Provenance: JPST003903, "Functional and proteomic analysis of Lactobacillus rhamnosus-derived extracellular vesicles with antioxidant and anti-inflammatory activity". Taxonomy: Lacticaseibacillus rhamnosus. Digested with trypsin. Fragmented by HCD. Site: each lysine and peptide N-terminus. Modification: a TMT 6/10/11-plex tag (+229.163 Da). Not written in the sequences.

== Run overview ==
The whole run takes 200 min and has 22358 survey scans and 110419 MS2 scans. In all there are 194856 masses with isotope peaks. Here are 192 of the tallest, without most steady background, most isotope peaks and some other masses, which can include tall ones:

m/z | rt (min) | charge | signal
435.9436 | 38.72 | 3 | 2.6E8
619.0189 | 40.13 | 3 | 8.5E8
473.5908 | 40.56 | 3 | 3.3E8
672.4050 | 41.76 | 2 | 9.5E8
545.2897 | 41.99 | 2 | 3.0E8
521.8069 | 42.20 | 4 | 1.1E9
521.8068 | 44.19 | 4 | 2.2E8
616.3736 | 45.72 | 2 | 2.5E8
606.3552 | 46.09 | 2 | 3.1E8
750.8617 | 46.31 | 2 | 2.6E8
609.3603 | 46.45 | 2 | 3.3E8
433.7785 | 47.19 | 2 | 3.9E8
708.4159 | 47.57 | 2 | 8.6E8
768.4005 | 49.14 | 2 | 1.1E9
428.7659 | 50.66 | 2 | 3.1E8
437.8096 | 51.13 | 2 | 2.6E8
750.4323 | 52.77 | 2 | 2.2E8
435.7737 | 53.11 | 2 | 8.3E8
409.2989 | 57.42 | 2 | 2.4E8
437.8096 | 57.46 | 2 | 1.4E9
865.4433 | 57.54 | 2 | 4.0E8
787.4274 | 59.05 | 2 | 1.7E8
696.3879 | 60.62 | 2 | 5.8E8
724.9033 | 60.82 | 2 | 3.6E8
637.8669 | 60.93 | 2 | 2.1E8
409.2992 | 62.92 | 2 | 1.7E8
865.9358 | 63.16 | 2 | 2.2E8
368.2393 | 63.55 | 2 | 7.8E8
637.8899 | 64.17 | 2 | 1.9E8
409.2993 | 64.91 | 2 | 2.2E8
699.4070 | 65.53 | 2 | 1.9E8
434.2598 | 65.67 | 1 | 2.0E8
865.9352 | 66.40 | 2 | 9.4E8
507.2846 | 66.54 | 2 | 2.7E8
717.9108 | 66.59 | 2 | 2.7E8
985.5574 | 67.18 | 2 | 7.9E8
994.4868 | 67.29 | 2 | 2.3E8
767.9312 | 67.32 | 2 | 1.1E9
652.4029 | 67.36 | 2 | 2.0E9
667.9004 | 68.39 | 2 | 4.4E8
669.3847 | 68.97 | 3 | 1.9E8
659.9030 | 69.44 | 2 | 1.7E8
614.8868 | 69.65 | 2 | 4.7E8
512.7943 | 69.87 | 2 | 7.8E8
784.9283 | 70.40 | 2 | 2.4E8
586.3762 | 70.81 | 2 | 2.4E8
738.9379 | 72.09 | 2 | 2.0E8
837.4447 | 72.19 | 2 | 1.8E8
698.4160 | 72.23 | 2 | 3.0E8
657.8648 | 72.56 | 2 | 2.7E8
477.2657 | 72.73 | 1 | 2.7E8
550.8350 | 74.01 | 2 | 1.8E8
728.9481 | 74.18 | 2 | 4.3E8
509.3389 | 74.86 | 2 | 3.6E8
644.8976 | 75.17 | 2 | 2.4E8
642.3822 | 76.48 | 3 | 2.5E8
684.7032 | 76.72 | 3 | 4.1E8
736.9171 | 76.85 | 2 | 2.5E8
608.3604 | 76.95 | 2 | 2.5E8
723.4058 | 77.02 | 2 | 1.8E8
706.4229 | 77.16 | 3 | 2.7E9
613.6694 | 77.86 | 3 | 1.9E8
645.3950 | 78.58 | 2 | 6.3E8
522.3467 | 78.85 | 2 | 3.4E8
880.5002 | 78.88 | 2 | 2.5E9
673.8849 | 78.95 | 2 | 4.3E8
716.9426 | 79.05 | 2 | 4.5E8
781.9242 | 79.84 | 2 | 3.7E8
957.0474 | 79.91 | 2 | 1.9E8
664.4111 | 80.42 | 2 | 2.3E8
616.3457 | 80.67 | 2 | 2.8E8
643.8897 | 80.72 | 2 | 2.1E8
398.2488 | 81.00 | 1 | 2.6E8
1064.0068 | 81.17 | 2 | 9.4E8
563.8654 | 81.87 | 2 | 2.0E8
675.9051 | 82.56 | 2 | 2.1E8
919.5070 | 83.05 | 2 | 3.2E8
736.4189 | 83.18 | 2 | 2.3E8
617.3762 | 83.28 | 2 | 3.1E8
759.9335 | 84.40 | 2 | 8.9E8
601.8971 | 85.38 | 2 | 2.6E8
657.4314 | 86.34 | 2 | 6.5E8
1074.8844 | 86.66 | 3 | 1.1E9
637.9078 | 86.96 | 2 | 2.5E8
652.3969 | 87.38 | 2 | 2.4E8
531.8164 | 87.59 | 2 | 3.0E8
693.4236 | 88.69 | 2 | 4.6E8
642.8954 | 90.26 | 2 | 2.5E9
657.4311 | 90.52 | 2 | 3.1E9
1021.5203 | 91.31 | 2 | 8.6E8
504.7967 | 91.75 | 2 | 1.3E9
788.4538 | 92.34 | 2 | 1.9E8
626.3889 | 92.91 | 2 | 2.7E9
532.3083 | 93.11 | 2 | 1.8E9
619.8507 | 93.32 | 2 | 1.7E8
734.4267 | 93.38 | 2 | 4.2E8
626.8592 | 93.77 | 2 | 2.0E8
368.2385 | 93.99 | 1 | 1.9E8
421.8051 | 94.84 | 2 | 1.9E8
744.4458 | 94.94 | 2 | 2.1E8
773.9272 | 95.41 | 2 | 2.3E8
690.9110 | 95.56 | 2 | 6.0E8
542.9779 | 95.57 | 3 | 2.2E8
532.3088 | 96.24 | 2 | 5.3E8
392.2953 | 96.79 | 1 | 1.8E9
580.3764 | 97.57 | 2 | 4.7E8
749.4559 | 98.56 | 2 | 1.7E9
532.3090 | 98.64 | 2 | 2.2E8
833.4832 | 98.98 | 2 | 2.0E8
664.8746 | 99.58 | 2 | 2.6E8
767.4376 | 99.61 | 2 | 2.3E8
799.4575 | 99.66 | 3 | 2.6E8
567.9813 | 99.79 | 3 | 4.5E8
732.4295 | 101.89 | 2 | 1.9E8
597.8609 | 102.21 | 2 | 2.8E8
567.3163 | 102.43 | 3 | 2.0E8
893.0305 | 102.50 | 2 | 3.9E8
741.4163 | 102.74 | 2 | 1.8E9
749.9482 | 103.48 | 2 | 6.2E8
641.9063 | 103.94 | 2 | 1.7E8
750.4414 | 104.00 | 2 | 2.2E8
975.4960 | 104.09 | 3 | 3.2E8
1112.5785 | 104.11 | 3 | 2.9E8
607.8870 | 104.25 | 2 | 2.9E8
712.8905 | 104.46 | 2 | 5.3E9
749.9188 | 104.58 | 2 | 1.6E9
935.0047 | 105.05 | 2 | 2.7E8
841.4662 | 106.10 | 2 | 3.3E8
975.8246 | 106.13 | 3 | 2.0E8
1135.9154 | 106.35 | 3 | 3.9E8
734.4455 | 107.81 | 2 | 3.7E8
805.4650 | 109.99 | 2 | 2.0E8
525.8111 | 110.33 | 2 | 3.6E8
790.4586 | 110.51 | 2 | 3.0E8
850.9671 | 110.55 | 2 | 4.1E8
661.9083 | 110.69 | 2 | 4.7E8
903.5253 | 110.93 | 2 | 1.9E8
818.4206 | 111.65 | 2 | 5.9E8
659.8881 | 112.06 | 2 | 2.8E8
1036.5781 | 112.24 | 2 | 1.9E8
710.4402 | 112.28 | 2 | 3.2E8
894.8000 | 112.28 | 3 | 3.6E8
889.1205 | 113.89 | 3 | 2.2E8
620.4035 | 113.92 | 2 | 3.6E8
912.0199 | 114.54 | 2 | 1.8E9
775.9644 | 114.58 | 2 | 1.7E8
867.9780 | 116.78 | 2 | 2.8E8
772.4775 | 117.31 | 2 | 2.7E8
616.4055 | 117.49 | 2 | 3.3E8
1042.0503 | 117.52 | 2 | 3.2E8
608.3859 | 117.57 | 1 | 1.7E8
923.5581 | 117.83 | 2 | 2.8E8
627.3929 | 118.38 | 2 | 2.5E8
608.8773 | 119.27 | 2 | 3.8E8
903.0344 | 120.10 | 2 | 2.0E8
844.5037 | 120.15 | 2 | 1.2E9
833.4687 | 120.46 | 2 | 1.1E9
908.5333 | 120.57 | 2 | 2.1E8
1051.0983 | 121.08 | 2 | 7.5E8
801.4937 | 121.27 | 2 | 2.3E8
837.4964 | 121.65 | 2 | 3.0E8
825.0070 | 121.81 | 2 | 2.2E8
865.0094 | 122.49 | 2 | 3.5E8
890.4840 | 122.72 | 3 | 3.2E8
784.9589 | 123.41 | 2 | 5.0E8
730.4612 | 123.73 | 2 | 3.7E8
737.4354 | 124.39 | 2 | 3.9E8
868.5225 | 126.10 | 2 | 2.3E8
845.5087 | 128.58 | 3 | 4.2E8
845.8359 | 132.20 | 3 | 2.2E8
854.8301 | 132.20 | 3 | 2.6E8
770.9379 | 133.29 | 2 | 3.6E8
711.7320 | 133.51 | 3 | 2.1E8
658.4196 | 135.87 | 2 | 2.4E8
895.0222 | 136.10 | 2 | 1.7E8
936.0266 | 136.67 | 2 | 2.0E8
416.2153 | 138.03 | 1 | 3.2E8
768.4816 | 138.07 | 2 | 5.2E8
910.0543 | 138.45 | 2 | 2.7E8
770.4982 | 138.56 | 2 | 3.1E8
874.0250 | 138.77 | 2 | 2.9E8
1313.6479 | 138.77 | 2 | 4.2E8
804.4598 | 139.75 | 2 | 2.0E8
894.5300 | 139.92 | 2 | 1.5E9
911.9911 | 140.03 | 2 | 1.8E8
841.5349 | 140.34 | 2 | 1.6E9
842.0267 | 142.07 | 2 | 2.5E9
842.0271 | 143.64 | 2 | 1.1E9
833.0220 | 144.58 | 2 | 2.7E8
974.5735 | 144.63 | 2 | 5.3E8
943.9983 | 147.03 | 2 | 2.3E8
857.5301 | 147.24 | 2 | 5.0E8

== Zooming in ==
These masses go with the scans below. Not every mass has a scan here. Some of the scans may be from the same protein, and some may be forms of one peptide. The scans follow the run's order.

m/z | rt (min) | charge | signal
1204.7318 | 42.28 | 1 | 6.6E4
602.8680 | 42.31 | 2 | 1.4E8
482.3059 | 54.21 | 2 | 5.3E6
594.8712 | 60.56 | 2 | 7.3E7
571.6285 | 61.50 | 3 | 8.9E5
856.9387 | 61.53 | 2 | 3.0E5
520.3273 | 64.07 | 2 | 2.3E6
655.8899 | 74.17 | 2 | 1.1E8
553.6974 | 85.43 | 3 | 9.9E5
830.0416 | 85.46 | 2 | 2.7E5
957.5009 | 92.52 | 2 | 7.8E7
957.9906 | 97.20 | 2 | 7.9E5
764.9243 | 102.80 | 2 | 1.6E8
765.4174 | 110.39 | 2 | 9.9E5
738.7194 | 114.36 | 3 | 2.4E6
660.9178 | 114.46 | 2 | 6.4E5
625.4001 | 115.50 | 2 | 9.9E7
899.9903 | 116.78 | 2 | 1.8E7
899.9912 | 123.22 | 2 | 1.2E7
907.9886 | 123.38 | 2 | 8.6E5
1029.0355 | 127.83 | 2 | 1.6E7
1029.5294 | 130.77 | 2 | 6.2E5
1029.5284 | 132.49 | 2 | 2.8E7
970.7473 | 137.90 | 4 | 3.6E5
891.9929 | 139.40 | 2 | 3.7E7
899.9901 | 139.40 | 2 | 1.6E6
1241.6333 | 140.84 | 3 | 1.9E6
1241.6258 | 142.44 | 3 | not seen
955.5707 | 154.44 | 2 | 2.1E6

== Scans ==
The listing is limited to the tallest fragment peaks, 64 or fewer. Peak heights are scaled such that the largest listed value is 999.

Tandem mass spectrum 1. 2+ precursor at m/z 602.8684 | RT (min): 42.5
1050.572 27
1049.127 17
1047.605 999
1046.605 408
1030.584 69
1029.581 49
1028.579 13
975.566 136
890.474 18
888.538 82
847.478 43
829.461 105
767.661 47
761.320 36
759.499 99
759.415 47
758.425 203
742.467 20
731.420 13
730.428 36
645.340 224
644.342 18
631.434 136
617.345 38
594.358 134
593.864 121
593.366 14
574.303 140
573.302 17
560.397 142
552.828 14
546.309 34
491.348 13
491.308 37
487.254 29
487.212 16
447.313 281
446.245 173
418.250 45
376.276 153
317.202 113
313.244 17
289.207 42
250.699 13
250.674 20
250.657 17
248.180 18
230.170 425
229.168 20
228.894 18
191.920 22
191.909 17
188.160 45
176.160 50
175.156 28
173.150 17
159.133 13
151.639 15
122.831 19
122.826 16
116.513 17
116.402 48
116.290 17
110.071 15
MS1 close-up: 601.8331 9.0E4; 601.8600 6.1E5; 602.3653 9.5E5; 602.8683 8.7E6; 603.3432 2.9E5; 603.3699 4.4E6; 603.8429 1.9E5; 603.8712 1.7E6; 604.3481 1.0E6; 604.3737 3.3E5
Peptide matches:
1. SEQAIAK 99%
Protein: Large ribosomal subunit protein uL10 (rplJ, A0A0E3CQD1)
Annotation:
m/z 376.276: y1 +K
m/z 447.313: y2 +A
m/z 560.397: y3 +I
m/z 631.434: y4 +A
m/z 759.499: y5 +Q
m/z 888.538: y6 +E
m/z 317.202: b1 +S
m/z 446.245: b2 +E
m/z 574.303: b3 +Q
m/z 645.340: b4 +A
m/z 758.425: b5 +I
m/z 829.461: b6 +A
m/z 742.467: y5-NH3
m/z 289.207: a1
m/z 418.250: a2
m/z 546.309: a3
m/z 617.345: a4
m/z 730.428: a5
m/z 593.864: p-H2O(2+)
m/z 594.358: p-NH3(2+)
m/z 230.170: tag ion

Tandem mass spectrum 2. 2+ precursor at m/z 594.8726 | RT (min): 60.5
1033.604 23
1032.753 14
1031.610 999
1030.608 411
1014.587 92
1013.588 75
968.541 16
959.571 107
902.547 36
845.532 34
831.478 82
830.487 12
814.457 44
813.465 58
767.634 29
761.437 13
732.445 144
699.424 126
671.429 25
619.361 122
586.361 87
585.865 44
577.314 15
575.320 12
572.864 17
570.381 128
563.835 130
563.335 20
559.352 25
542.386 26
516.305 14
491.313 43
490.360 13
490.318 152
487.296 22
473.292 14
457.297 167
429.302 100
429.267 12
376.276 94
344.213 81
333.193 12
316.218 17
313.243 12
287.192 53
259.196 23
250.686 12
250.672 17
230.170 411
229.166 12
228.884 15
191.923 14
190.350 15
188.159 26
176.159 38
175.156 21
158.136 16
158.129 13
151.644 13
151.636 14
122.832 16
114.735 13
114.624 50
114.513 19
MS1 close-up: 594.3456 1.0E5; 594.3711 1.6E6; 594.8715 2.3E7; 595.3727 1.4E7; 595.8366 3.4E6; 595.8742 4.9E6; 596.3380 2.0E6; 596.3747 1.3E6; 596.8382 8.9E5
Peptide matches:
1. GGIIENK 99%
Protein: Large ribosomal subunit protein uL10 (rplJ, A0A0E3CQD1)
Annotation:
m/z 376.276: y1 +K
m/z 490.318: y2 +N
m/z 619.361: y3 +E
m/z 732.445: y4 +I
m/z 845.532: y5 +I
m/z 902.547: y6 +G
m/z 287.192: b1 +G
m/z 344.213: b2 +G
m/z 457.297: b3 +I
m/z 570.381: b4 +I
m/z 699.424: b5 +E
m/z 813.465: b6 +N
m/z 473.292: y2-NH3
m/z 259.196: a1
m/z 316.218: a2
m/z 429.302: a3
m/z 542.386: a4
m/z 671.429: a5
m/z 585.865: p-H2O(2+)
m/z 586.361: p-NH3(2+)
m/z 230.170: tag ion

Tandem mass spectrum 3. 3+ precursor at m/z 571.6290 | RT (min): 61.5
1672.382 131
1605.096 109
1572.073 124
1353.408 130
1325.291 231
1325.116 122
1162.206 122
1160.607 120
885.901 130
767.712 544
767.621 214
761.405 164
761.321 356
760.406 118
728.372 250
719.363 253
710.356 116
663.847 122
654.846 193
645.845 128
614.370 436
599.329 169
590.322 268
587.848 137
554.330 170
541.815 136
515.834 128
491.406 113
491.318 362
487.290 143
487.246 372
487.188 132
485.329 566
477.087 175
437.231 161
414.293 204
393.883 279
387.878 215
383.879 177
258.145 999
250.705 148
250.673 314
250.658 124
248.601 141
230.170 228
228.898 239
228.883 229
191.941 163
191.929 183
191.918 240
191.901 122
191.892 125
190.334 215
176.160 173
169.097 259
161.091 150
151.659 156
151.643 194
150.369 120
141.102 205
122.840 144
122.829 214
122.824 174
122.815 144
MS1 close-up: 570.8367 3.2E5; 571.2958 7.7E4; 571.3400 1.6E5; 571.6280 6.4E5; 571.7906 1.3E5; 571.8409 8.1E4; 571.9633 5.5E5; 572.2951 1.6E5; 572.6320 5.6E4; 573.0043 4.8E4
Peptide matches:
1. AIAESKDEEPAA, carrying an aluminium ion in place of three protons (+23.958 Da) at an undetermined site 90%
Protein: Large ribosomal subunit protein uL10 (rplJ, A0A0E3CQD1)
Annotation:
m/z 161.091: y2 +AA
m/z 258.145: y3 +P
m/z 414.293: b2 +AI
m/z 485.329: b3 +A
m/z 614.370: b4 +E
m/z 599.329: b7(2+) +SKD[Cation:Al]
m/z 663.847: b8(2+) +E
m/z 728.372: b9(2+) +E
m/z 590.322: b7-H2O(2+)
m/z 654.846: b8-H2O(2+)
m/z 719.363: b9-H2O(2+)
m/z 230.170: tag ion

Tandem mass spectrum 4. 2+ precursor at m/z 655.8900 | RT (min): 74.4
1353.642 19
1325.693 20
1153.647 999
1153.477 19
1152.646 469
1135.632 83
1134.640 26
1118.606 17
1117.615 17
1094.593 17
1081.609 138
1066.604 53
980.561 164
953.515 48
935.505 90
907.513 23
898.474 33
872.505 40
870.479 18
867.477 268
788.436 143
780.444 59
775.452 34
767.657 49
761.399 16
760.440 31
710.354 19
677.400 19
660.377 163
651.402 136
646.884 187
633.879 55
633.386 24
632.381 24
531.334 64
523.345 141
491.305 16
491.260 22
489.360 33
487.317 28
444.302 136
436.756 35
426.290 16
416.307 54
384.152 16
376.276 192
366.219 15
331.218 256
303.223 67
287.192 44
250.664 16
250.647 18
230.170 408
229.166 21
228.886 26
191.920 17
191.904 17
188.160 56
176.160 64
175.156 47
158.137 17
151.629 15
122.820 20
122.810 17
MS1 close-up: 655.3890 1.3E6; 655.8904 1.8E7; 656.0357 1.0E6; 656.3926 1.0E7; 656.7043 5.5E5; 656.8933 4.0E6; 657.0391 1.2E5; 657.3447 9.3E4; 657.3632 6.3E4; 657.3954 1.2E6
Peptide matches:
1. TISEQFK 99%
Protein: Large ribosomal subunit protein uL10 (rplJ, A0A0E3CQD1)
Annotation:
m/z 376.276: y1 +K
m/z 523.345: y2 +F
m/z 651.402: y3 +Q
m/z 780.444: y4 +E
m/z 867.477: y5 +S
m/z 980.561: y6 +I
m/z 331.218: b1 +T
m/z 444.302: b2 +I
m/z 531.334: b3 +S
m/z 660.377: b4 +E
m/z 788.436: b5 +Q
m/z 935.505: b6 +F
m/z 426.290: b2-H2O
m/z 303.223: a1
m/z 416.307: a2
m/z 632.381: a4
m/z 760.440: a5
m/z 907.513: a6
m/z 646.884: p-H2O(2+)
m/z 230.170: tag ion

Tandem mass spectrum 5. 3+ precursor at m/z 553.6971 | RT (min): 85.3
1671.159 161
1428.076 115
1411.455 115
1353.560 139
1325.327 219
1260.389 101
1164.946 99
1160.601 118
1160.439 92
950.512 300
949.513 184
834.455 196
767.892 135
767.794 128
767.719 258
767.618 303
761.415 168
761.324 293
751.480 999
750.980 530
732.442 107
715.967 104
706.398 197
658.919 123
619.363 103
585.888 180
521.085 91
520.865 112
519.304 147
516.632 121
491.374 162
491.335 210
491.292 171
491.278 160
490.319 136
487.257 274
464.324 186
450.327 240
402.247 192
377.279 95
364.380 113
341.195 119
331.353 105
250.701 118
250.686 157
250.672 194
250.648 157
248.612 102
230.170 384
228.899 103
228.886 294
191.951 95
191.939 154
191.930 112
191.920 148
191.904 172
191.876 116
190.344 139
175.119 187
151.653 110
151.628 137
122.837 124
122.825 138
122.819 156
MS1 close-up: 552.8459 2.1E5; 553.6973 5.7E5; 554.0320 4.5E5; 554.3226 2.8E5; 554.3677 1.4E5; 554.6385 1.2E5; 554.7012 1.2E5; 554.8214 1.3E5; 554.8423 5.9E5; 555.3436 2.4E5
Against scan 2, the neutral mass is about 470.34 Da heavier. The peaks in common include scan 2's y2, y3 and y4.
Peptide matches:
1. IKGGIIENK 90%
Protein: Large ribosomal subunit protein uL10 (rplJ, A0A0E3CQD1)
Annotation:
m/z 490.319: y2 +NK
m/z 619.363: y3 +E
m/z 732.442: y4 +I
m/z 658.919: y8(2+)
m/z 464.324: b5(2+)
m/z 520.865: b6(2+) +I
m/z 230.170: tag ion

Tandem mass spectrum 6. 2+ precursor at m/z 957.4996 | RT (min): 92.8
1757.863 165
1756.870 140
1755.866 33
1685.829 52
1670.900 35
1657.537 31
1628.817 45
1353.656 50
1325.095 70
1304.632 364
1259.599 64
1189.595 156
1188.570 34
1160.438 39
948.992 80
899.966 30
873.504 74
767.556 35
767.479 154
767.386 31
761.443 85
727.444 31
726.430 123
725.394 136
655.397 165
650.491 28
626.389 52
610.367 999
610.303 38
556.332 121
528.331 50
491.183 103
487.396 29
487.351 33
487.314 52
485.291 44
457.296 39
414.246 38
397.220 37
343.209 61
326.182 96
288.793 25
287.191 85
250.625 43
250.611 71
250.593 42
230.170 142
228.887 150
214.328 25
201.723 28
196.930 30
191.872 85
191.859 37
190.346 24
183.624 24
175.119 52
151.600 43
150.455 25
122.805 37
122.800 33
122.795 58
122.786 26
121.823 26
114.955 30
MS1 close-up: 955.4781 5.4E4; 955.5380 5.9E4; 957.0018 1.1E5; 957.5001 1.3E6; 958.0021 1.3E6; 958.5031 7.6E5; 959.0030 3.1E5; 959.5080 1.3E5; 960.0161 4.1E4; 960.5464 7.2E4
Peptide matches:
1. GPTAVAFSNDDPVAPAR 99%
Protein: Large ribosomal subunit protein uL10 (rplJ, A0A0E3CQD1)
Annotation:
m/z 175.119: y1 +R
m/z 343.209: y3 +PA
m/z 414.246: y4 +A
m/z 610.367: y6 +PV
m/z 725.394: y7 +D
m/z 1188.570: y11
m/z 1259.599: y12 +A
m/z 287.191: b1 +G
m/z 485.291: b3 +PT
m/z 556.332: b4 +A
m/z 655.397: b5 +V
m/z 726.430: b6 +A
m/z 873.504: b7 +F
m/z 1189.595: b10 +SND
m/z 1304.632: b11 +D
m/z 326.182: y3-NH3
m/z 397.220: y4-NH3
m/z 457.296: a3
m/z 528.331: a4
m/z 948.992: p-NH3(2+)
m/z 230.170: tag ion

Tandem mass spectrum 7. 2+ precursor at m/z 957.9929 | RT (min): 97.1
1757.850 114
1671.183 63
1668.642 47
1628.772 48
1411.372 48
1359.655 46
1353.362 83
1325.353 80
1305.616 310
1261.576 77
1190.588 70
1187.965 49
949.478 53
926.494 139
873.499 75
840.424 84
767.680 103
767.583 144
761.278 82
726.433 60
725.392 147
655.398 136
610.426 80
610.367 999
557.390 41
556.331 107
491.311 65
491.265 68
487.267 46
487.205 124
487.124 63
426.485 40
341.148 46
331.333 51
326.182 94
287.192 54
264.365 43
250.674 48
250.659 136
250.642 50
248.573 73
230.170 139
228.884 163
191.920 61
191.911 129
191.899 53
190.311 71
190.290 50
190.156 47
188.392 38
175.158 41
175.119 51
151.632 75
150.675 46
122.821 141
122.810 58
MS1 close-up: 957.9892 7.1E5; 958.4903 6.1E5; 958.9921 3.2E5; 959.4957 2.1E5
Compared with scan 6, this peptide measures about 0.99 Da heavier. Recurring here: that scan's b1, b4, b5, b6, b7, y1, y6 and y7. Moved by the same mass: scan 6's b10 to 1190.588, b11 to 1305.616.
Peptide matches:
1. GPTAVAFSN[Deamidated]DDPVAPAR 95%
Protein: Large ribosomal subunit protein uL10 (rplJ, A0A0E3CQD1)
Annotation:
m/z 175.119: y1 +R
m/z 610.367: y6
m/z 725.392: y7 +D
m/z 840.424: y8 +D
m/z 1359.655: y13
m/z 287.192: b1 +G
m/z 556.331: b4 +PTA
m/z 655.398: b5 +V
m/z 726.433: b6 +A
m/z 873.499: b7 +F
m/z 1190.588: b10 +SN[Deamidated]D
m/z 1305.616: b11 +D
m/z 326.182: y3-NH3
m/z 949.478: p-NH3(2+)
m/z 230.170: tag ion

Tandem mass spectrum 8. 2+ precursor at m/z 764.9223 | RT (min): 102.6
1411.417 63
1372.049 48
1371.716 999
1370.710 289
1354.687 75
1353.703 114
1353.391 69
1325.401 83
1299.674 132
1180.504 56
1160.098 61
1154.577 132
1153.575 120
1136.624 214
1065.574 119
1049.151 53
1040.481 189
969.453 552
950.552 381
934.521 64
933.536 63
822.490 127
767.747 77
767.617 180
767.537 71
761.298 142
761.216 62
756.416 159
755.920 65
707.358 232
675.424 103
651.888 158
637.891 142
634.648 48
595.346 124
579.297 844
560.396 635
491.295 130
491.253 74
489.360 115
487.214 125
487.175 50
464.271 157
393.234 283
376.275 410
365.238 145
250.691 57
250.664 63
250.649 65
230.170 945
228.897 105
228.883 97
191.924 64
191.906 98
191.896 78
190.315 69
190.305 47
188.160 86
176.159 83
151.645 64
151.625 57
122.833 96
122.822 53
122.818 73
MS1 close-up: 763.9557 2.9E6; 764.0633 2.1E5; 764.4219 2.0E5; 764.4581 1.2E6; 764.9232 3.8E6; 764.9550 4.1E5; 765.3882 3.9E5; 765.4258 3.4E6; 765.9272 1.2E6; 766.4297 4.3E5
Peptide matches:
1. YADQFDALK 99%
Protein: Large ribosomal subunit protein uL10 (rplJ, A0A0E3CQD1)
Annotation:
m/z 376.275: y1 +K
m/z 489.360: y2 +L
m/z 560.396: y3 +A
m/z 675.424: y4 +D
m/z 822.490: y5 +F
m/z 950.552: y6 +Q
m/z 1065.574: y7 +D
m/z 1136.624: y8 +A
m/z 393.234: b1 +Y
m/z 464.271: b2 +A
m/z 579.297: b3 +D
m/z 707.358: b4 +Q
m/z 969.453: b6 +FD
m/z 1040.481: b7 +A
m/z 1153.575: b8 +L
m/z 365.238: a1
m/z 755.920: p-H2O(2+)
m/z 756.416: p-NH3(2+)
m/z 230.170: tag ion
m/z 1154.577: b8 13C

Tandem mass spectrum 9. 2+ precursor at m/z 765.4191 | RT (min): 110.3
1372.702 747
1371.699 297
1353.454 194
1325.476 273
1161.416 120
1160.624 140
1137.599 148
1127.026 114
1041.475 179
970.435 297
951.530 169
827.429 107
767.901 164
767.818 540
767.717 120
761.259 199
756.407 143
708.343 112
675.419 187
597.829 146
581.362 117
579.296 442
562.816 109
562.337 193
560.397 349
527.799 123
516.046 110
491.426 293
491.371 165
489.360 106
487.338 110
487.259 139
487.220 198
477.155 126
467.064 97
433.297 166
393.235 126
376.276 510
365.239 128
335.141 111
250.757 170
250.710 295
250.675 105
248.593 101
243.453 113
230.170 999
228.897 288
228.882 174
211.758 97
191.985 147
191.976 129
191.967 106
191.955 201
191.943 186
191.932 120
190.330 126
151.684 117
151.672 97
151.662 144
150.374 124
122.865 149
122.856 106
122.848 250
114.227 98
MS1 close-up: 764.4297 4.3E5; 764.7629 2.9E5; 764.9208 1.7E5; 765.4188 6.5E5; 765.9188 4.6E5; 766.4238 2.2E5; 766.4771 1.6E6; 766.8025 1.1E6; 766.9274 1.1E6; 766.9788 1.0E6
Relative to scan 8, the neutral mass is about 0.99 Da heavier. The peaks in common include that scan's b1, b3, y1, y2, y3 and y4. Shifted by that mass: that scan's b4 to 708.343, b6 to 970.435, b7 to 1041.475, y6 to 951.530, y8 to 1137.599.
Peptide matches:
1. YADQ[Deamidated]FDALK 99%
Protein: Large ribosomal subunit protein uL10 (rplJ, A0A0E3CQD1)
Annotation:
m/z 376.276: y1 +K
m/z 489.360: y2 +L
m/z 560.397: y3 +A
m/z 675.419: y4 +D
m/z 951.530: y6 +Q[Deamidated]F
m/z 1137.599: y8 +AD
m/z 393.235: b1 +Y
m/z 579.296: b3 +AD
m/z 708.343: b4 +Q[Deamidated]
m/z 970.435: b6 +FD
m/z 1041.475: b7 +A
m/z 365.239: a1
m/z 756.407: p-H2O(2+)
m/z 230.170: tag ion

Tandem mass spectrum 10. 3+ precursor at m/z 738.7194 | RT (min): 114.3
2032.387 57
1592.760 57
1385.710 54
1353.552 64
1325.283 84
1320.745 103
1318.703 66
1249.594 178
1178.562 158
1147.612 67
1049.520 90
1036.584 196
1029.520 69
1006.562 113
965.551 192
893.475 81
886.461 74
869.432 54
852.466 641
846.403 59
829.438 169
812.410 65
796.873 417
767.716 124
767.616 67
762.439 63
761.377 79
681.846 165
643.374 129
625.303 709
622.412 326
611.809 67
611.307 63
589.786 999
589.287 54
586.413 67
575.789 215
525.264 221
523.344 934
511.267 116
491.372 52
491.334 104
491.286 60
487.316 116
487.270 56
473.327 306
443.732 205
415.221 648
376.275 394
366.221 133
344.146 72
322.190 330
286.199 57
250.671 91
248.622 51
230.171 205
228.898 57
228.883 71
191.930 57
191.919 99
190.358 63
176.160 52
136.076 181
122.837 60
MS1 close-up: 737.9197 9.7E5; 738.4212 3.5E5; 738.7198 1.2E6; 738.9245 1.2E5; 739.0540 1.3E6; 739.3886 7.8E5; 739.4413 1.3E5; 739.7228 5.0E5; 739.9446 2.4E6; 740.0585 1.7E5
Peptide matches:
1. RAADAN[Deamidated]GYEALDDVFK 98%
Protein: Large ribosomal subunit protein uL10 (rplJ, A0A0E3CQD1)
Annotation:
m/z 376.275: y1 +K
m/z 523.344: y2 +F
m/z 622.412: y3 +V
m/z 852.466: y5 +DD
m/z 965.551: y6 +L
m/z 1036.584: y7 +A
m/z 1385.710: y10 +GYE
m/z 643.374: b4
m/z 322.190: b4(2+)
m/z 829.438: b6 +AN[Deamidated]
m/z 415.221: b6(2+)
m/z 886.461: b7 +G
m/z 443.732: b7(2+)
m/z 1049.520: b8 +Y
m/z 525.264: b8(2+)
m/z 1178.562: b9 +E
m/z 589.786: b9(2+)
m/z 1249.594: b10 +A
m/z 625.303: b10(2+)
m/z 681.846: b11(2+) +L
m/z 796.873: b13(2+) +DD
m/z 846.403: b14(2+) +V
m/z 1147.612: y8-H2O
m/z 812.410: b6-NH3
m/z 869.432: b7-NH3
m/z 344.146: internal-LDD
m/z 136.076: Y immonium
m/z 230.171: tag ion

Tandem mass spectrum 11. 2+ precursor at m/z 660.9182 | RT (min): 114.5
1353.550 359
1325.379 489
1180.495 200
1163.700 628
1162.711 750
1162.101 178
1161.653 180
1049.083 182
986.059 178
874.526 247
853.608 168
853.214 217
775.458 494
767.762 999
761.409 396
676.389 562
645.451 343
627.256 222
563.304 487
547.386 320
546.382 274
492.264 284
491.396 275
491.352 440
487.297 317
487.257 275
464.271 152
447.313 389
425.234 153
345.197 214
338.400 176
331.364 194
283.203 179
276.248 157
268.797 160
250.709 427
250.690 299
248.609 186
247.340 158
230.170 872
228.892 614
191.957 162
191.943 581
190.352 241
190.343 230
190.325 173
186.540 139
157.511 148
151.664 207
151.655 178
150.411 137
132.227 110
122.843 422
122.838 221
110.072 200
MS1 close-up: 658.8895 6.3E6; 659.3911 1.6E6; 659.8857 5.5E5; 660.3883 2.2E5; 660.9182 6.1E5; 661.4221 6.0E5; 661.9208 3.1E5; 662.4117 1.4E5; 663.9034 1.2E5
Peptide matches:
1. DFALVVKA 99%
Protein: Large ribosomal subunit protein uL10 (rplJ, A0A0E3CQD1)
Annotation:
m/z 447.313: y2 +KA
m/z 546.382: y3 +V
m/z 645.451: y4 +V
m/z 345.197: b1 +D
m/z 492.264: b2 +F
m/z 563.304: b3 +A
m/z 676.389: b4 +L
m/z 775.458: b5 +V
m/z 874.526: b6 +V
m/z 464.271: a2
m/z 230.170: tag ion

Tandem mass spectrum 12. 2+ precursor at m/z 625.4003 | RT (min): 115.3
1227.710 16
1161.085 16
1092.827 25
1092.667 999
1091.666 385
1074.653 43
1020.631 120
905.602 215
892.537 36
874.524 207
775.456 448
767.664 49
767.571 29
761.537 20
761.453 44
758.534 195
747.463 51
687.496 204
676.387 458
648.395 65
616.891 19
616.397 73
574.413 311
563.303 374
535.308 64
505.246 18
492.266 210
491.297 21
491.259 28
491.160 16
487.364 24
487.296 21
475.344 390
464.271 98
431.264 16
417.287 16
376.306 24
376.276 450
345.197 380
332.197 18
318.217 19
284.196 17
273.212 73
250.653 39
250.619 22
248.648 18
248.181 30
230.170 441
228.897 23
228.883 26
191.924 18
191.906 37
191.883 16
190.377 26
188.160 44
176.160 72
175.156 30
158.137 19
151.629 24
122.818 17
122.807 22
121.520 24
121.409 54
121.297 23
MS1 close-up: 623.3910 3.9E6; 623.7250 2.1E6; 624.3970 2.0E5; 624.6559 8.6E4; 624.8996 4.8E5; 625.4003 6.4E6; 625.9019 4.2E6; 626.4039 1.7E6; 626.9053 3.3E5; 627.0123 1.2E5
Compared with scan 11, this peptide measures about 71.04 Da lighter. The peaks in common include that scan's b1, b2, b3, b4, b5 and b6. Shifted by that mass: that scan's y2 to 376.276 (y1 here), y3 to 475.344 (y2 here), y4 to 574.413 (y3 here).
Peptide matches:
1. DFALVVK 99%
Protein: Large ribosomal subunit protein uL10 (rplJ, A0A0E3CQD1)
Annotation:
m/z 376.276: y1 +K
m/z 475.344: y2 +V
m/z 574.413: y3 +V
m/z 687.496: y4 +L
m/z 758.534: y5 +A
m/z 905.602: y6 +F
m/z 345.197: b1 +D
m/z 492.266: b2 +F
m/z 563.303: b3 +A
m/z 676.387: b4 +L
m/z 775.456: b5 +V
m/z 874.524: b6 +V
m/z 464.271: a2
m/z 535.308: a3
m/z 648.395: a4
m/z 747.463: a5
m/z 616.397: p-H2O(2+)
m/z 616.891: p-NH3(2+)
m/z 284.196: internal-ALV
m/z 332.197: internal-FAL
m/z 431.264: internal-FALV
m/z 230.170: tag ion

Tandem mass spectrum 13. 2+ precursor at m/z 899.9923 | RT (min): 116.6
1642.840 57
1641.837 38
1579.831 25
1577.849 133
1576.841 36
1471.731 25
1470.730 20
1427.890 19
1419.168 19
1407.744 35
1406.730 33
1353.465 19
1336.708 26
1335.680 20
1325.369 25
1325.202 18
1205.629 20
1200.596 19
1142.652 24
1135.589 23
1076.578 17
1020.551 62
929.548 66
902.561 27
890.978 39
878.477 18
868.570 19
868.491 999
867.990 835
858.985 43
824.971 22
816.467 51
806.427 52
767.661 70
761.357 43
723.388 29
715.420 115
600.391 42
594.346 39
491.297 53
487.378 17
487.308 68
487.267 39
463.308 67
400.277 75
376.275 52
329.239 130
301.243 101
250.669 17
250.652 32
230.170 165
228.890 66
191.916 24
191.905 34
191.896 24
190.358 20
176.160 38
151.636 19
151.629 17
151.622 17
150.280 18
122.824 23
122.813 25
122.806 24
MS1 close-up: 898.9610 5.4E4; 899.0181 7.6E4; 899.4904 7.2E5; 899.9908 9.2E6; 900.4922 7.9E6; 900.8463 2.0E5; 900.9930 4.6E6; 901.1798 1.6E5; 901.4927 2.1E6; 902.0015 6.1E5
Peptide matches:
1. VASLDTIM[Oxidation]EMSK 99%
Protein: Large ribosomal subunit protein uL10 (rplJ, A0A0E3CQD1)
Annotation:
m/z 376.275: y1 +K
m/z 463.308: y2 +S
m/z 594.346: y3 +M
m/z 723.388: y4 +E
m/z 1470.730: y11
m/z 329.239: b1 +V
m/z 400.277: b2 +A
m/z 487.308: b3 +S
m/z 600.391: b4 +L
m/z 715.420: b5 +D
m/z 816.467: b6 +T
m/z 929.548: b7 +I
m/z 1076.578: b8 +M[Oxidation]
m/z 1205.629: b9 +E
m/z 806.427: y5-CH4SO
m/z 1135.589: y8-CH4SO
m/z 1406.730: y11-CH4SO
m/z 301.243: a1
m/z 867.990: p-CH4SO(2+)
m/z 890.978: p-H2O(2+)
m/z 230.170: tag ion
m/z 868.491: p-CH4SO(2+) 13C
m/z 1407.744: y11-CH4SO 13C
m/z 1471.731: y11 13C

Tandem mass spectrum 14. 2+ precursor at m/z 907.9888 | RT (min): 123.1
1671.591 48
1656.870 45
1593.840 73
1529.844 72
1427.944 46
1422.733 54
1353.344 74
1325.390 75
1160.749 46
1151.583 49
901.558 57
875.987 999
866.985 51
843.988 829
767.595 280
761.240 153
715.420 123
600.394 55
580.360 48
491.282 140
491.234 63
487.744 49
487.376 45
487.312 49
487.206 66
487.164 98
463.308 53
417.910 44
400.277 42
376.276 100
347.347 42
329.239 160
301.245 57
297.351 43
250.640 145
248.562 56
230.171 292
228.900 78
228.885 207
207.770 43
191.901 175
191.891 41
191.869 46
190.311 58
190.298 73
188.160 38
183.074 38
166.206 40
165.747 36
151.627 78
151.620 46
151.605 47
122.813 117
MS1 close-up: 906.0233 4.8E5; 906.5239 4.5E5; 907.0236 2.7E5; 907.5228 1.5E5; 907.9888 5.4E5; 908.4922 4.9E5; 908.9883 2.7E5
Against scan 13, this peptide measures about 15.99 Da heavier. Shared peaks include scan 13's b1, b2, b3, b4, b5, y1 and y2.
Peptide matches:
1. VASLDTIM[Oxidation]EM[Oxidation]SK 90%
Protein: Large ribosomal subunit protein uL10 (rplJ, A0A0E3CQD1)
Annotation:
m/z 376.276: y1 +K
m/z 463.308: y2 +S
m/z 329.239: b1 +V
m/z 400.277: b2 +A
m/z 487.312: b3 +S
m/z 600.394: b4 +L
m/z 715.420: b5 +D
m/z 1151.583: y8-CH4SO
m/z 1422.733: y11-CH4SO
m/z 301.245: a1
m/z 875.987: p-CH4SO(2+)
m/z 230.171: tag ion

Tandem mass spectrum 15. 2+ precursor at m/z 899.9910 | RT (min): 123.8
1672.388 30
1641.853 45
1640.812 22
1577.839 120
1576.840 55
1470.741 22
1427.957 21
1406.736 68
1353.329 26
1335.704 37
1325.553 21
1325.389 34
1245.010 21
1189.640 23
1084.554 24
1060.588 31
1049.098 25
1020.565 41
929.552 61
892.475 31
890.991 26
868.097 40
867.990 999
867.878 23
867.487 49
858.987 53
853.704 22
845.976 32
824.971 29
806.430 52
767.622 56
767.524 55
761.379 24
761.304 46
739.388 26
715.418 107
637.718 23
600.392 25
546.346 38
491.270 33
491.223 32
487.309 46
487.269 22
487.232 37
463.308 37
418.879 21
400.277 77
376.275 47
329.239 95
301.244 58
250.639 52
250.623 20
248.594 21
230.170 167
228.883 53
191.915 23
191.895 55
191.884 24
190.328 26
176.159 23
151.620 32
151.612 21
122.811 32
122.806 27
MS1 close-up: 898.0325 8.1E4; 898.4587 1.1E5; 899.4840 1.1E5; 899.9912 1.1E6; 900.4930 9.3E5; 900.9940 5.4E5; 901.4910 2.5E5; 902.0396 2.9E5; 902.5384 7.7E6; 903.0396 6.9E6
Same precursor as scan 13, but 7 min later. A modification may sit on another residue here, which would move the fragments between the two sites. The peaks in common include scan 13's b2, b3, b4, b5, b7, y1, y2 and y11.
Peptide matches:
1. VASLDTIMEM[Oxidation]SK 99%
Protein: Large ribosomal subunit protein uL10 (rplJ, A0A0E3CQD1)
Annotation:
m/z 376.275: y1 +K
m/z 463.308: y2 +S
m/z 739.388: y4 +EM[Oxidation]
m/z 1084.554: y7 +TIM
m/z 1470.741: y11
m/z 329.239: b1 +V
m/z 400.277: b2 +A
m/z 487.309: b3 +S
m/z 600.392: b4 +L
m/z 715.418: b5 +D
m/z 929.552: b7 +TI
m/z 1060.588: b8 +M
m/z 1189.640: b9 +E
m/z 546.346: y3-CH4SO
m/z 806.430: y5-CH4SO
m/z 1020.565: y7-CH4SO
m/z 1335.704: y10-CH4SO
m/z 1406.736: y11-CH4SO
m/z 301.244: a1
m/z 867.990: p-CH4SO(2+)
m/z 890.991: p-H2O(2+)
m/z 230.170: tag ion

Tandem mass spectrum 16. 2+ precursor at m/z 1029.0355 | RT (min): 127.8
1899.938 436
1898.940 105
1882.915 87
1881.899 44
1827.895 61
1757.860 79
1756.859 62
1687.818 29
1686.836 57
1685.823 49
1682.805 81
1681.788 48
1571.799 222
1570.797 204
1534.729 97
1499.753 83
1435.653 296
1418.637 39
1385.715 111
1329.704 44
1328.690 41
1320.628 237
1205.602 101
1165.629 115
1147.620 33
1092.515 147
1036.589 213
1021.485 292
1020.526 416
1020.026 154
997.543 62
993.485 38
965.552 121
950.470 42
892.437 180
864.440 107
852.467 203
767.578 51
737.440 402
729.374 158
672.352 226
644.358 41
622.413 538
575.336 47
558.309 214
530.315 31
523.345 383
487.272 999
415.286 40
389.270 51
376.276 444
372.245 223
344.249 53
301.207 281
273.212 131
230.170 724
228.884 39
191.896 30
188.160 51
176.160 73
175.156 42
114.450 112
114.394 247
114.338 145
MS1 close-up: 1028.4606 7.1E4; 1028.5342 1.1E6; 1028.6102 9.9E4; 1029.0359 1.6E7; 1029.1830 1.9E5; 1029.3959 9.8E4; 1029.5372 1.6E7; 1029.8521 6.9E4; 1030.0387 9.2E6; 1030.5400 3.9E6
Against scan 10, the neutral mass is about 157.08 Da lighter. Shared peaks include scan 10's y1, y2, y3, y5, y6, y7 and y10. Moved by the same mass: that scan's b6 to 672.352 (b5 here), b7 to 729.374 (b6 here), b8 to 892.437 (b7 here), b9 to 1021.485 (b8 here), b10 to 1092.515 (b9 here).
Peptide matches:
1. AADANGYEALDDVFK 99%
Protein: Large ribosomal subunit protein uL10 (rplJ, A0A0E3CQD1)
Annotation:
m/z 376.276: y1 +K
m/z 523.345: y2 +F
m/z 622.413: y3 +V
m/z 737.440: y4 +D
m/z 852.467: y5 +D
m/z 965.552: y6 +L
m/z 1036.589: y7 +A
m/z 1165.629: y8 +E
m/z 1328.690: y9 +Y
m/z 1385.715: y10 +G
m/z 1499.753: y11 +N
m/z 1570.797: y12 +A
m/z 1685.823: y13 +D
m/z 1756.859: y14 +A
m/z 301.207: b1 +A
m/z 372.245: b2 +A
m/z 487.272: b3 +D
m/z 558.309: b4 +A
m/z 672.352: b5 +N
m/z 729.374: b6 +G
m/z 892.437: b7 +Y
m/z 1021.485: b8 +E
m/z 1092.515: b9 +A
m/z 1205.602: b10 +L
m/z 1320.628: b11 +D
m/z 1435.653: b12 +D
m/z 1534.729: b13 +V
m/z 1681.788: b14 +F
m/z 1147.620: y8-H2O
m/z 1418.637: b12-NH3
m/z 273.212: a1
m/z 344.249: a2
m/z 530.315: a4
m/z 644.358: a5
m/z 864.440: a7
m/z 993.485: a8
m/z 1020.026: p-H2O(2+)
m/z 1020.526: p-NH3(2+)
m/z 230.170: tag ion
m/z 1329.704: y9 13C
m/z 1571.799: y12 13C
m/z 1682.805: b14 13C
m/z 1686.836: y13 13C
m/z 1757.860: y14 13C

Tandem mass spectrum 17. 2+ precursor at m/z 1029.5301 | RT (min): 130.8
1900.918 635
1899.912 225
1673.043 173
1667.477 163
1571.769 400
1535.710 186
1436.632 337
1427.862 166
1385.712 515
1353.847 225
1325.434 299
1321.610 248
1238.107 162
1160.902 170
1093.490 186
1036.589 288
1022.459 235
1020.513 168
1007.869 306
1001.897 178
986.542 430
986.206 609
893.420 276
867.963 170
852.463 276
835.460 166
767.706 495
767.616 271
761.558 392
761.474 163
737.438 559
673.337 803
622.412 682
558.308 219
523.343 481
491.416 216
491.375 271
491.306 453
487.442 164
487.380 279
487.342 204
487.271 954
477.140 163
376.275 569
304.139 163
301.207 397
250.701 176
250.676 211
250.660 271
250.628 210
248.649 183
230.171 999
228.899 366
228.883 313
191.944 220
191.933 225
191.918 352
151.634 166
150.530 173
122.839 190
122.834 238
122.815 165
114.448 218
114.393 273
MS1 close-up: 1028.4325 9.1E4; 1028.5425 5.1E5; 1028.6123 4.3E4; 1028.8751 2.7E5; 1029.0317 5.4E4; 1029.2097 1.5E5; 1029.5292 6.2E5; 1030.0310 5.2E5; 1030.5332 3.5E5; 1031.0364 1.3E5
Relative to scan 16, this peptide measures about 0.99 Da heavier. Recurring here: scan 16's b4, y1, y2, y3, y4, y5, y7 and y10. Moved by the same mass: scan 16's b5 to 673.337, b7 to 893.420, b8 to 1022.459, b9 to 1093.490, b11 to 1321.610.
Peptide matches:
1. AADAN[Deamidated]GYEALDDVFK 99%
Protein: Large ribosomal subunit protein uL10 (rplJ, A0A0E3CQD1)
Annotation:
m/z 376.275: y1 +K
m/z 523.343: y2 +F
m/z 622.412: y3 +V
m/z 737.438: y4 +D
m/z 852.463: y5 +D
m/z 1036.589: y7 +AL
m/z 1385.712: y10 +GYE
m/z 1571.769: y12 +AN[Deamidated]
m/z 301.207: b1 +A
m/z 487.271: b3 +AD
m/z 558.308: b4 +A
m/z 673.337: b5 +N[Deamidated]
m/z 893.420: b7 +GY
m/z 1022.459: b8 +E
m/z 1093.490: b9 +A
m/z 1321.610: b11 +LD
m/z 1436.632: b12 +D
m/z 1535.710: b13 +V
m/z 1020.513: p-H2O(2+)
m/z 230.171: tag ion

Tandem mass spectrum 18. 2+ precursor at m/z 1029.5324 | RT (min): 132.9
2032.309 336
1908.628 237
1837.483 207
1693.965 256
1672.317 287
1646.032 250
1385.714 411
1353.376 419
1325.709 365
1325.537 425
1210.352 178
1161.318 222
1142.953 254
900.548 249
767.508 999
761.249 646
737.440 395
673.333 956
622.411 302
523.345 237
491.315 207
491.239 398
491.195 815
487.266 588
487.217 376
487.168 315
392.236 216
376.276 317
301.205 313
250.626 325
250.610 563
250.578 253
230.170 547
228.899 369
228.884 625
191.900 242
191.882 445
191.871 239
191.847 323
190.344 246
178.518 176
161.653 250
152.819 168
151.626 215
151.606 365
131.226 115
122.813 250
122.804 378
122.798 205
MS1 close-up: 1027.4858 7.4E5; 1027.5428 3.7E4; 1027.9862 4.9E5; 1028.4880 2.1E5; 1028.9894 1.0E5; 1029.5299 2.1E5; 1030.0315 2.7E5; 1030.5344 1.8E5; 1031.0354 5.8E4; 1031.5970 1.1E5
The same precursor as scan 17, but 2 min later. The peaks in common include scan 17's b1, b3, b5, y1, y2, y3, y4 and y10.
Peptide matches:
1. AADAN[Deamidated]GYEALDDVFK 80%
2. something unlisted 20%
Protein: Large ribosomal subunit protein uL10 (rplJ, A0A0E3CQD1), if the peptide is right
Annotation:
m/z 376.276: y1 +K
m/z 523.345: y2 +F
m/z 622.411: y3 +V
m/z 737.440: y4 +D
m/z 1385.714: y10
m/z 301.205: b1 +A
m/z 487.266: b3 +AD
m/z 673.333: b5 +AN[Deamidated]
m/z 230.170: tag ion

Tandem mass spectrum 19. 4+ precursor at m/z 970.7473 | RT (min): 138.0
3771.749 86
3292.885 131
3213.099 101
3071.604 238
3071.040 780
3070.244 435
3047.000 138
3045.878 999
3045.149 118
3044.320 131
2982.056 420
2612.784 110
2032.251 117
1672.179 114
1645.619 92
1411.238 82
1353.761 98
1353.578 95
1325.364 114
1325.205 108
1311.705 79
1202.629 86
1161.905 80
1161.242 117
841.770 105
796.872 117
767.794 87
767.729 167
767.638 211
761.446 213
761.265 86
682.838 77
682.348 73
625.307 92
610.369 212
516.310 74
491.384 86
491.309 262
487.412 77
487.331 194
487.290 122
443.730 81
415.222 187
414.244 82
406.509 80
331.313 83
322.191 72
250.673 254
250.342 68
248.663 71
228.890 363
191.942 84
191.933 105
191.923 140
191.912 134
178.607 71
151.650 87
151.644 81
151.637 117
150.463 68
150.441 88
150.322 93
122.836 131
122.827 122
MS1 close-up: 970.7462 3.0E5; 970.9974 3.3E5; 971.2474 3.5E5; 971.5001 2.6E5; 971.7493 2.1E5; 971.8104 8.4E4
Compared with scan 10, the neutral mass is about 1665.82 Da heavier. Recurring here: that scan's b4(2+), b6(2+), b7(2+), b10(2+) and b13(2+).
Peptide matches:
1. RAADAN[Deamidated]GYEALDDVFKGPTAVAFSNDDPVAPAR 60%
2. something unlisted 40%
Protein: Large ribosomal subunit protein uL10 (rplJ, A0A0E3CQD1), if the peptide is right
Annotation:
m/z 414.244: y4
m/z 610.369: y6 +PV
m/z 322.191: b4(2+)
m/z 415.222: b6(2+) +AN[Deamidated]
m/z 443.730: b7(2+) +G
m/z 625.307: b10(2+) +YEA
m/z 796.872: b13(2+) +LDD
m/z 1411.238: b23-H2O(2+)

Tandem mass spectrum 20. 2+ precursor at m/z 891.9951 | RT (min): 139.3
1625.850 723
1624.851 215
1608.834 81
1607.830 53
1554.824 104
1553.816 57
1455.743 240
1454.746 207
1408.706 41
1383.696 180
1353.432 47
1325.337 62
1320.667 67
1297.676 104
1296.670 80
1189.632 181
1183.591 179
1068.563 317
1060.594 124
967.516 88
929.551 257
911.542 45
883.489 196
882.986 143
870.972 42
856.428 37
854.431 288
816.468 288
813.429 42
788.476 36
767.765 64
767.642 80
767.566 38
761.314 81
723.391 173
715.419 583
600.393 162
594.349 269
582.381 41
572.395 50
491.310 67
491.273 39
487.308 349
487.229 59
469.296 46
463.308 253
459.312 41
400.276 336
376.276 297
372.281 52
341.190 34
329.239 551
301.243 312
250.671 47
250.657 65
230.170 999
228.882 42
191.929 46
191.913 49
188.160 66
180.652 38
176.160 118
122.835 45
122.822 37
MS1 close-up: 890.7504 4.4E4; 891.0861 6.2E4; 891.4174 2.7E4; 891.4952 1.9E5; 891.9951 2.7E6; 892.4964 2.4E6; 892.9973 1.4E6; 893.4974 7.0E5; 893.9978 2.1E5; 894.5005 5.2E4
Against scan 15, the neutral mass is about 15.99 Da lighter. The peaks in common include scan 15's b3, b4, b5, b7, b8, b9, y1 and y2. Moved by the same mass: scan 15's y4 to 723.391, y7 to 1068.563, y11 to 1454.746.
Peptide matches:
1. VASLDTIMEMSK 99%
Protein: Large ribosomal subunit protein uL10 (rplJ, A0A0E3CQD1)
Annotation:
m/z 376.276: y1 +K
m/z 463.308: y2 +S
m/z 594.349: y3 +M
m/z 723.391: y4 +E
m/z 854.431: y5 +M
m/z 967.516: y6 +I
m/z 1068.563: y7 +T
m/z 1183.591: y8 +D
m/z 1296.670: y9 +L
m/z 1383.696: y10 +S
m/z 1454.746: y11 +A
m/z 329.239: b1 +V
m/z 400.276: b2 +A
m/z 487.308: b3 +S
m/z 600.393: b4 +L
m/z 715.419: b5 +D
m/z 816.468: b6 +T
m/z 929.551: b7 +I
m/z 1060.594: b8 +M
m/z 1189.632: b9 +E
m/z 1320.667: b10 +M
m/z 469.296: b3-H2O
m/z 582.381: b4-H2O
m/z 911.542: b7-H2O
m/z 301.243: a1
m/z 372.281: a2
m/z 459.312: a3
m/z 572.395: a4
m/z 788.476: a6
m/z 882.986: p-H2O(2+)
m/z 230.170: tag ion
m/z 883.489: p-H2O(2+) 13C
m/z 1297.676: y9 13C
m/z 1455.743: y11 13C

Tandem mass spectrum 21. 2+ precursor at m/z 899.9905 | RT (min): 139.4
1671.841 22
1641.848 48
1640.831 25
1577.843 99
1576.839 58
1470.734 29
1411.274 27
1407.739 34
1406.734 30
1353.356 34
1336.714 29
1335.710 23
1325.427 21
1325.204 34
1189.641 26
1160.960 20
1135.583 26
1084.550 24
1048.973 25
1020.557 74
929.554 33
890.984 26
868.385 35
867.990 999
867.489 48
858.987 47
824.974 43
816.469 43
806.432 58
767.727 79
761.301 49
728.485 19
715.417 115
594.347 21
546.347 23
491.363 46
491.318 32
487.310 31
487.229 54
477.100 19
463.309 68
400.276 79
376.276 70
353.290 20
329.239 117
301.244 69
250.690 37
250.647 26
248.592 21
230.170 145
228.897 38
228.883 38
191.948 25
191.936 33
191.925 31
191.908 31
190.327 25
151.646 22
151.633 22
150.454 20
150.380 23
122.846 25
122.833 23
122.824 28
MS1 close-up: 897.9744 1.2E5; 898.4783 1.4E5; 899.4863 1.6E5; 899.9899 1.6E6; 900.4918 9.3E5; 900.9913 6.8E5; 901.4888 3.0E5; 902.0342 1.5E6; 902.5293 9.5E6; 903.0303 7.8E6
Same precursor as scan 15, but 16 min later. A modification may sit on another residue here, which would move the fragments between the two sites. Recurring here: scan 15's b2, b3, b5, b7, y1, y2, y7 and y11.
Peptide matches:
1. VASLDTIM[Oxidation]EMSK 80%
2. VASLDTIMEM[Oxidation]SK 15%
Protein: Large ribosomal subunit protein uL10 (rplJ, A0A0E3CQD1)
Annotation under the best match:
m/z 376.276: y1 +K
m/z 463.309: y2 +S
m/z 594.347: y3 +M
m/z 1084.550: y7
m/z 1470.734: y11
m/z 329.239: b1 +V
m/z 400.276: b2 +A
m/z 487.310: b3 +S
m/z 715.417: b5 +LD
m/z 816.469: b6 +T
m/z 929.554: b7 +I
m/z 806.432: y5-CH4SO
m/z 1020.557: y7-CH4SO
m/z 1135.583: y8-CH4SO
m/z 1335.710: y10-CH4SO
m/z 1406.734: y11-CH4SO
m/z 301.244: a1
m/z 867.990: p-CH4SO(2+)
m/z 890.984: p-H2O(2+)
m/z 230.170: tag ion
m/z 1336.714: y10-CH4SO 13C
m/z 1407.739: y11-CH4SO 13C

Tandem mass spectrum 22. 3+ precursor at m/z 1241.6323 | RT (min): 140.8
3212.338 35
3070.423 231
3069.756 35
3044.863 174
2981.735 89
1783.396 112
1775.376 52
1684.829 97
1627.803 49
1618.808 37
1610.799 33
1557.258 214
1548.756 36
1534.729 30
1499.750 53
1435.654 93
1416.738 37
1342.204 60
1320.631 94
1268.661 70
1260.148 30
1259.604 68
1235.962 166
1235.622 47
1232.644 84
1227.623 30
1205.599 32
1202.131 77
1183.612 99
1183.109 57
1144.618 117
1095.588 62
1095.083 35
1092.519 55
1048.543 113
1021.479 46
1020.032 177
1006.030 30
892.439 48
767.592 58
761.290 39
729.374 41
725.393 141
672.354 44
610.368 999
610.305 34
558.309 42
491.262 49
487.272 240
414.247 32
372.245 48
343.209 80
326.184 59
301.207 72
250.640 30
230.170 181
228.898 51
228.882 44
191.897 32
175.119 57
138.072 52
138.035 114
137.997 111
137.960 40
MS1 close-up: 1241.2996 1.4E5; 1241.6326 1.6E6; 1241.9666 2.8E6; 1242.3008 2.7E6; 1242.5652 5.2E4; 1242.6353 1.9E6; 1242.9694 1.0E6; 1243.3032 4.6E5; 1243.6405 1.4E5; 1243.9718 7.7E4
Compared with scan 16, this peptide measures about 1665.82 Da heavier. Recurring here: scan 16's b6, b7, b8, b9, b10, b11, b12 and b13.
Peptide matches:
1. AADANGYEALDDVFKGPTAVAFSNDDPVAPAR 99%
Protein: Large ribosomal subunit protein uL10 (rplJ, A0A0E3CQD1)
Annotation:
m/z 175.119: y1 +R
m/z 343.209: y3 +PA
m/z 414.247: y4 +A
m/z 610.368: y6 +PV
m/z 725.393: y7 +D
m/z 1259.604: y12
m/z 1627.803: y16
m/z 1684.829: y17 +G
m/z 1095.083: y19(2+) +FK
m/z 1144.618: y20(2+) +V
m/z 1202.131: y21(2+) +D
m/z 1618.808: y29(2+)
m/z 301.207: b1 +A
m/z 372.245: b2 +A
m/z 487.272: b3 +D
m/z 558.309: b4 +A
m/z 672.354: b5 +N
m/z 729.374: b6 +G
m/z 892.439: b7 +Y
m/z 1021.479: b8 +E
m/z 1092.519: b9 +A
m/z 1205.599: b10 +L
m/z 1320.631: b11 +D
m/z 1435.654: b12 +D
m/z 1534.729: b13 +V
m/z 1020.032: b15(2+) +FK
m/z 1048.543: b16(2+) +G
m/z 1183.109: b19(2+) +PTA
m/z 1232.644: b20(2+) +V
m/z 1499.750: b25(2+)
m/z 1557.258: b26(2+) +D
m/z 326.184: y3-NH3
m/z 1548.756: b26-NH3(2+)
m/z 1235.622: p-H2O(3+)
m/z 1235.962: p-NH3(3+)
m/z 230.170: tag ion
m/z 1095.588: y19(2+) 13C
m/z 1183.612: b19(2+) 13C

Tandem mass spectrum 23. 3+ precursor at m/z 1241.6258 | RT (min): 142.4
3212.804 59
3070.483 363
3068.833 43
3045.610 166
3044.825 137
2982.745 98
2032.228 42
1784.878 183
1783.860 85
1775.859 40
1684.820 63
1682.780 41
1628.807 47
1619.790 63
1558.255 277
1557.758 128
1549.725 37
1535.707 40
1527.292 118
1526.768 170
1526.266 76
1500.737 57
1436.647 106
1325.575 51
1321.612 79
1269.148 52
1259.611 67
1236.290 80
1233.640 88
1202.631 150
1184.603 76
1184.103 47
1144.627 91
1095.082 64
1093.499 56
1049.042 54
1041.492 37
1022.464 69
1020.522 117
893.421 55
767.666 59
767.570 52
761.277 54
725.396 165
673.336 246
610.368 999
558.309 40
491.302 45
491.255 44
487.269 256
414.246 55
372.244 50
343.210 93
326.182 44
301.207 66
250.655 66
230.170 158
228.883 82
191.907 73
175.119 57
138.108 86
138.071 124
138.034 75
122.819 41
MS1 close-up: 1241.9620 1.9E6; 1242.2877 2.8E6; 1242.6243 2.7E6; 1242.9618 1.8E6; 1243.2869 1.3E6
Same precursor as scan 22, but 2 min later. Shared peaks include that scan's y1, y3, y4, y6, y7, y12, y17 and y19(2+).
Peptide matches:
1. AADANGYEALDDVFKGPTAVAFSNDDPVAPAR 90%
Protein: Large ribosomal subunit protein uL10 (rplJ, A0A0E3CQD1)
Annotation:
m/z 175.119: y1 +R
m/z 343.210: y3 +PA
m/z 414.246: y4 +A
m/z 610.368: y6 +PV
m/z 725.396: y7 +D
m/z 1041.492: y10 +SND
m/z 1259.611: y12 +AF
m/z 1684.820: y17
m/z 1095.082: y19(2+) +FK
m/z 1526.266: y27(2+)
m/z 301.207: b1 +A
m/z 372.244: b2 +A
m/z 487.269: b3 +D
m/z 558.309: b4 +A
m/z 326.182: y3-NH3
m/z 230.170: tag ion
m/z 1526.768: y27(2+) 13C

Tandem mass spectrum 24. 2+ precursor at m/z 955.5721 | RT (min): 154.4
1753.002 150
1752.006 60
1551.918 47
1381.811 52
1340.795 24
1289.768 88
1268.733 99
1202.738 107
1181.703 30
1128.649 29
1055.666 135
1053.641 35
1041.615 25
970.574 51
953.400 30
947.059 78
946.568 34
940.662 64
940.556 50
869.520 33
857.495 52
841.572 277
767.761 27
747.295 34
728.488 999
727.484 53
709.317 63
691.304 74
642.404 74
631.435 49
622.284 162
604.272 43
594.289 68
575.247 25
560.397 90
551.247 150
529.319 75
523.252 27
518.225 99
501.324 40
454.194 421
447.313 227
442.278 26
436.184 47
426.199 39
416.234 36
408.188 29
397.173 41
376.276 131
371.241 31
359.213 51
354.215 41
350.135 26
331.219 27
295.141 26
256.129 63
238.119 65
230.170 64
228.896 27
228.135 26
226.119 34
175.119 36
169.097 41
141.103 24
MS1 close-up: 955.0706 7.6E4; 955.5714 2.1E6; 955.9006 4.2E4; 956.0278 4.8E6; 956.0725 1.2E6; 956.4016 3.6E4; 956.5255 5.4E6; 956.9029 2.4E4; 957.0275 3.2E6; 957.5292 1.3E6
Peptide matches:
1. EGLLSQLASVLQAPVR 99%
Protein: Large ribosomal subunit protein uL10 (rplJ, A0A0E3CQD1)
Annotation:
m/z 175.119: y1 +R
m/z 371.241: y3 +PV
m/z 442.278: y4 +A
m/z 869.520: y8
m/z 940.556: y9 +A
m/z 1053.641: y10 +L
m/z 1181.703: y11 +Q
m/z 1268.733: y12 +S
m/z 1381.811: y13 +L
m/z 1551.918: y15 +GL
m/z 359.213: b1 +E
m/z 416.234: b2 +G
m/z 529.319: b3 +L
m/z 642.404: b4 +L
m/z 857.495: b6 +SQ
m/z 970.574: b7 +L
m/z 1041.615: b8 +A
m/z 1128.649: b9 +S
m/z 1340.795: b11 +VL
m/z 354.215: y3-NH3
m/z 331.219: a1
m/z 501.324: a3
m/z 946.568: p-H2O(2+)
m/z 947.059: p-NH3(2+)
m/z 230.170: tag ion

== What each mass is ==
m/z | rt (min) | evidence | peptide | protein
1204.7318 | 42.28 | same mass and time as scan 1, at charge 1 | SEQAIAK | rplJ
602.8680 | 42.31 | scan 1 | SEQAIAK | rplJ
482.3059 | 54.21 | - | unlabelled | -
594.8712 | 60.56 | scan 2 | GGIIENK | rplJ
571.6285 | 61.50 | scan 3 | AIAESKDEEPAA plus an aluminium ion in place of three protons (+23.958 Da), site not determined | rplJ
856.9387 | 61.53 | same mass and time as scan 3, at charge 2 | AIAESKDEEPAA and an aluminium ion in place of three protons (+23.958 Da), position not fixed by the fragments | rplJ
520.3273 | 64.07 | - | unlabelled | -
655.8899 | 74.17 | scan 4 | TISEQFK | rplJ
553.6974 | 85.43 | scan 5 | IKGGIIENK | rplJ
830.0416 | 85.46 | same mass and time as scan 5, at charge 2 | IKGGIIENK | rplJ
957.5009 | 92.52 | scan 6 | GPTAVAFSNDDPVAPAR | rplJ
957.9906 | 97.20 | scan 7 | GPTAVAFSN[Deamidated]DDPVAPAR | rplJ
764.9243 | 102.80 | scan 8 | YADQFDALK | rplJ
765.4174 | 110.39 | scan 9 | YADQ[Deamidated]FDALK | rplJ
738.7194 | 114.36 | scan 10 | RAADAN[Deamidated]GYEALDDVFK | rplJ
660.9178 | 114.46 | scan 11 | DFALVVKA | rplJ
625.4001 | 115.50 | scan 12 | DFALVVK | rplJ
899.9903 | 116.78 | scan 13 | VASLDTIM[Oxidation]EMSK | rplJ
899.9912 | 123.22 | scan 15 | VASLDTIMEM[Oxidation]SK | rplJ
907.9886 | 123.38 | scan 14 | VASLDTIM[Oxidation]EM[Oxidation]SK | rplJ
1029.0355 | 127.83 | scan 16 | AADANGYEALDDVFK | rplJ
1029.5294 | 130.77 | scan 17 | AADAN[Deamidated]GYEALDDVFK | rplJ
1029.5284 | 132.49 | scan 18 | AADAN[Deamidated]GYEALDDVFK (uncertain) | rplJ, if the peptide is right
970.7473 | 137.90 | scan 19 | RAADAN[Deamidated]GYEALDDVFKGPTAVAFSNDDPVAPAR (uncertain) | rplJ, if the peptide is right
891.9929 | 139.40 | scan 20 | VASLDTIMEMSK | rplJ
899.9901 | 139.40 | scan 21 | VASLDTIM[Oxidation]EMSK (site uncertain) | rplJ
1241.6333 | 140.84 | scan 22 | AADANGYEALDDVFKGPTAVAFSNDDPVAPAR | rplJ
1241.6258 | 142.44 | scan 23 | AADANGYEALDDVFKGPTAVAFSNDDPVAPAR | rplJ
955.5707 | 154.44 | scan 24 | EGLLSQLASVLQAPVR | rplJ

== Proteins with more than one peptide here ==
- Scans 1, 2, 3, 4, 5, 6, 7, 8, 9, 10, 11, 12, 13, 14, 15, 16, 17, 20, 21, 22, 23 and 24: 14 peptides of Large ribosomal subunit protein uL10 (rplJ, A0A0E3CQD1). These scans cover residues 2-8, 15-21, 63-95, 100-129 and 134-168 of its 168 residues. Scans 18 and 19 may belong here too.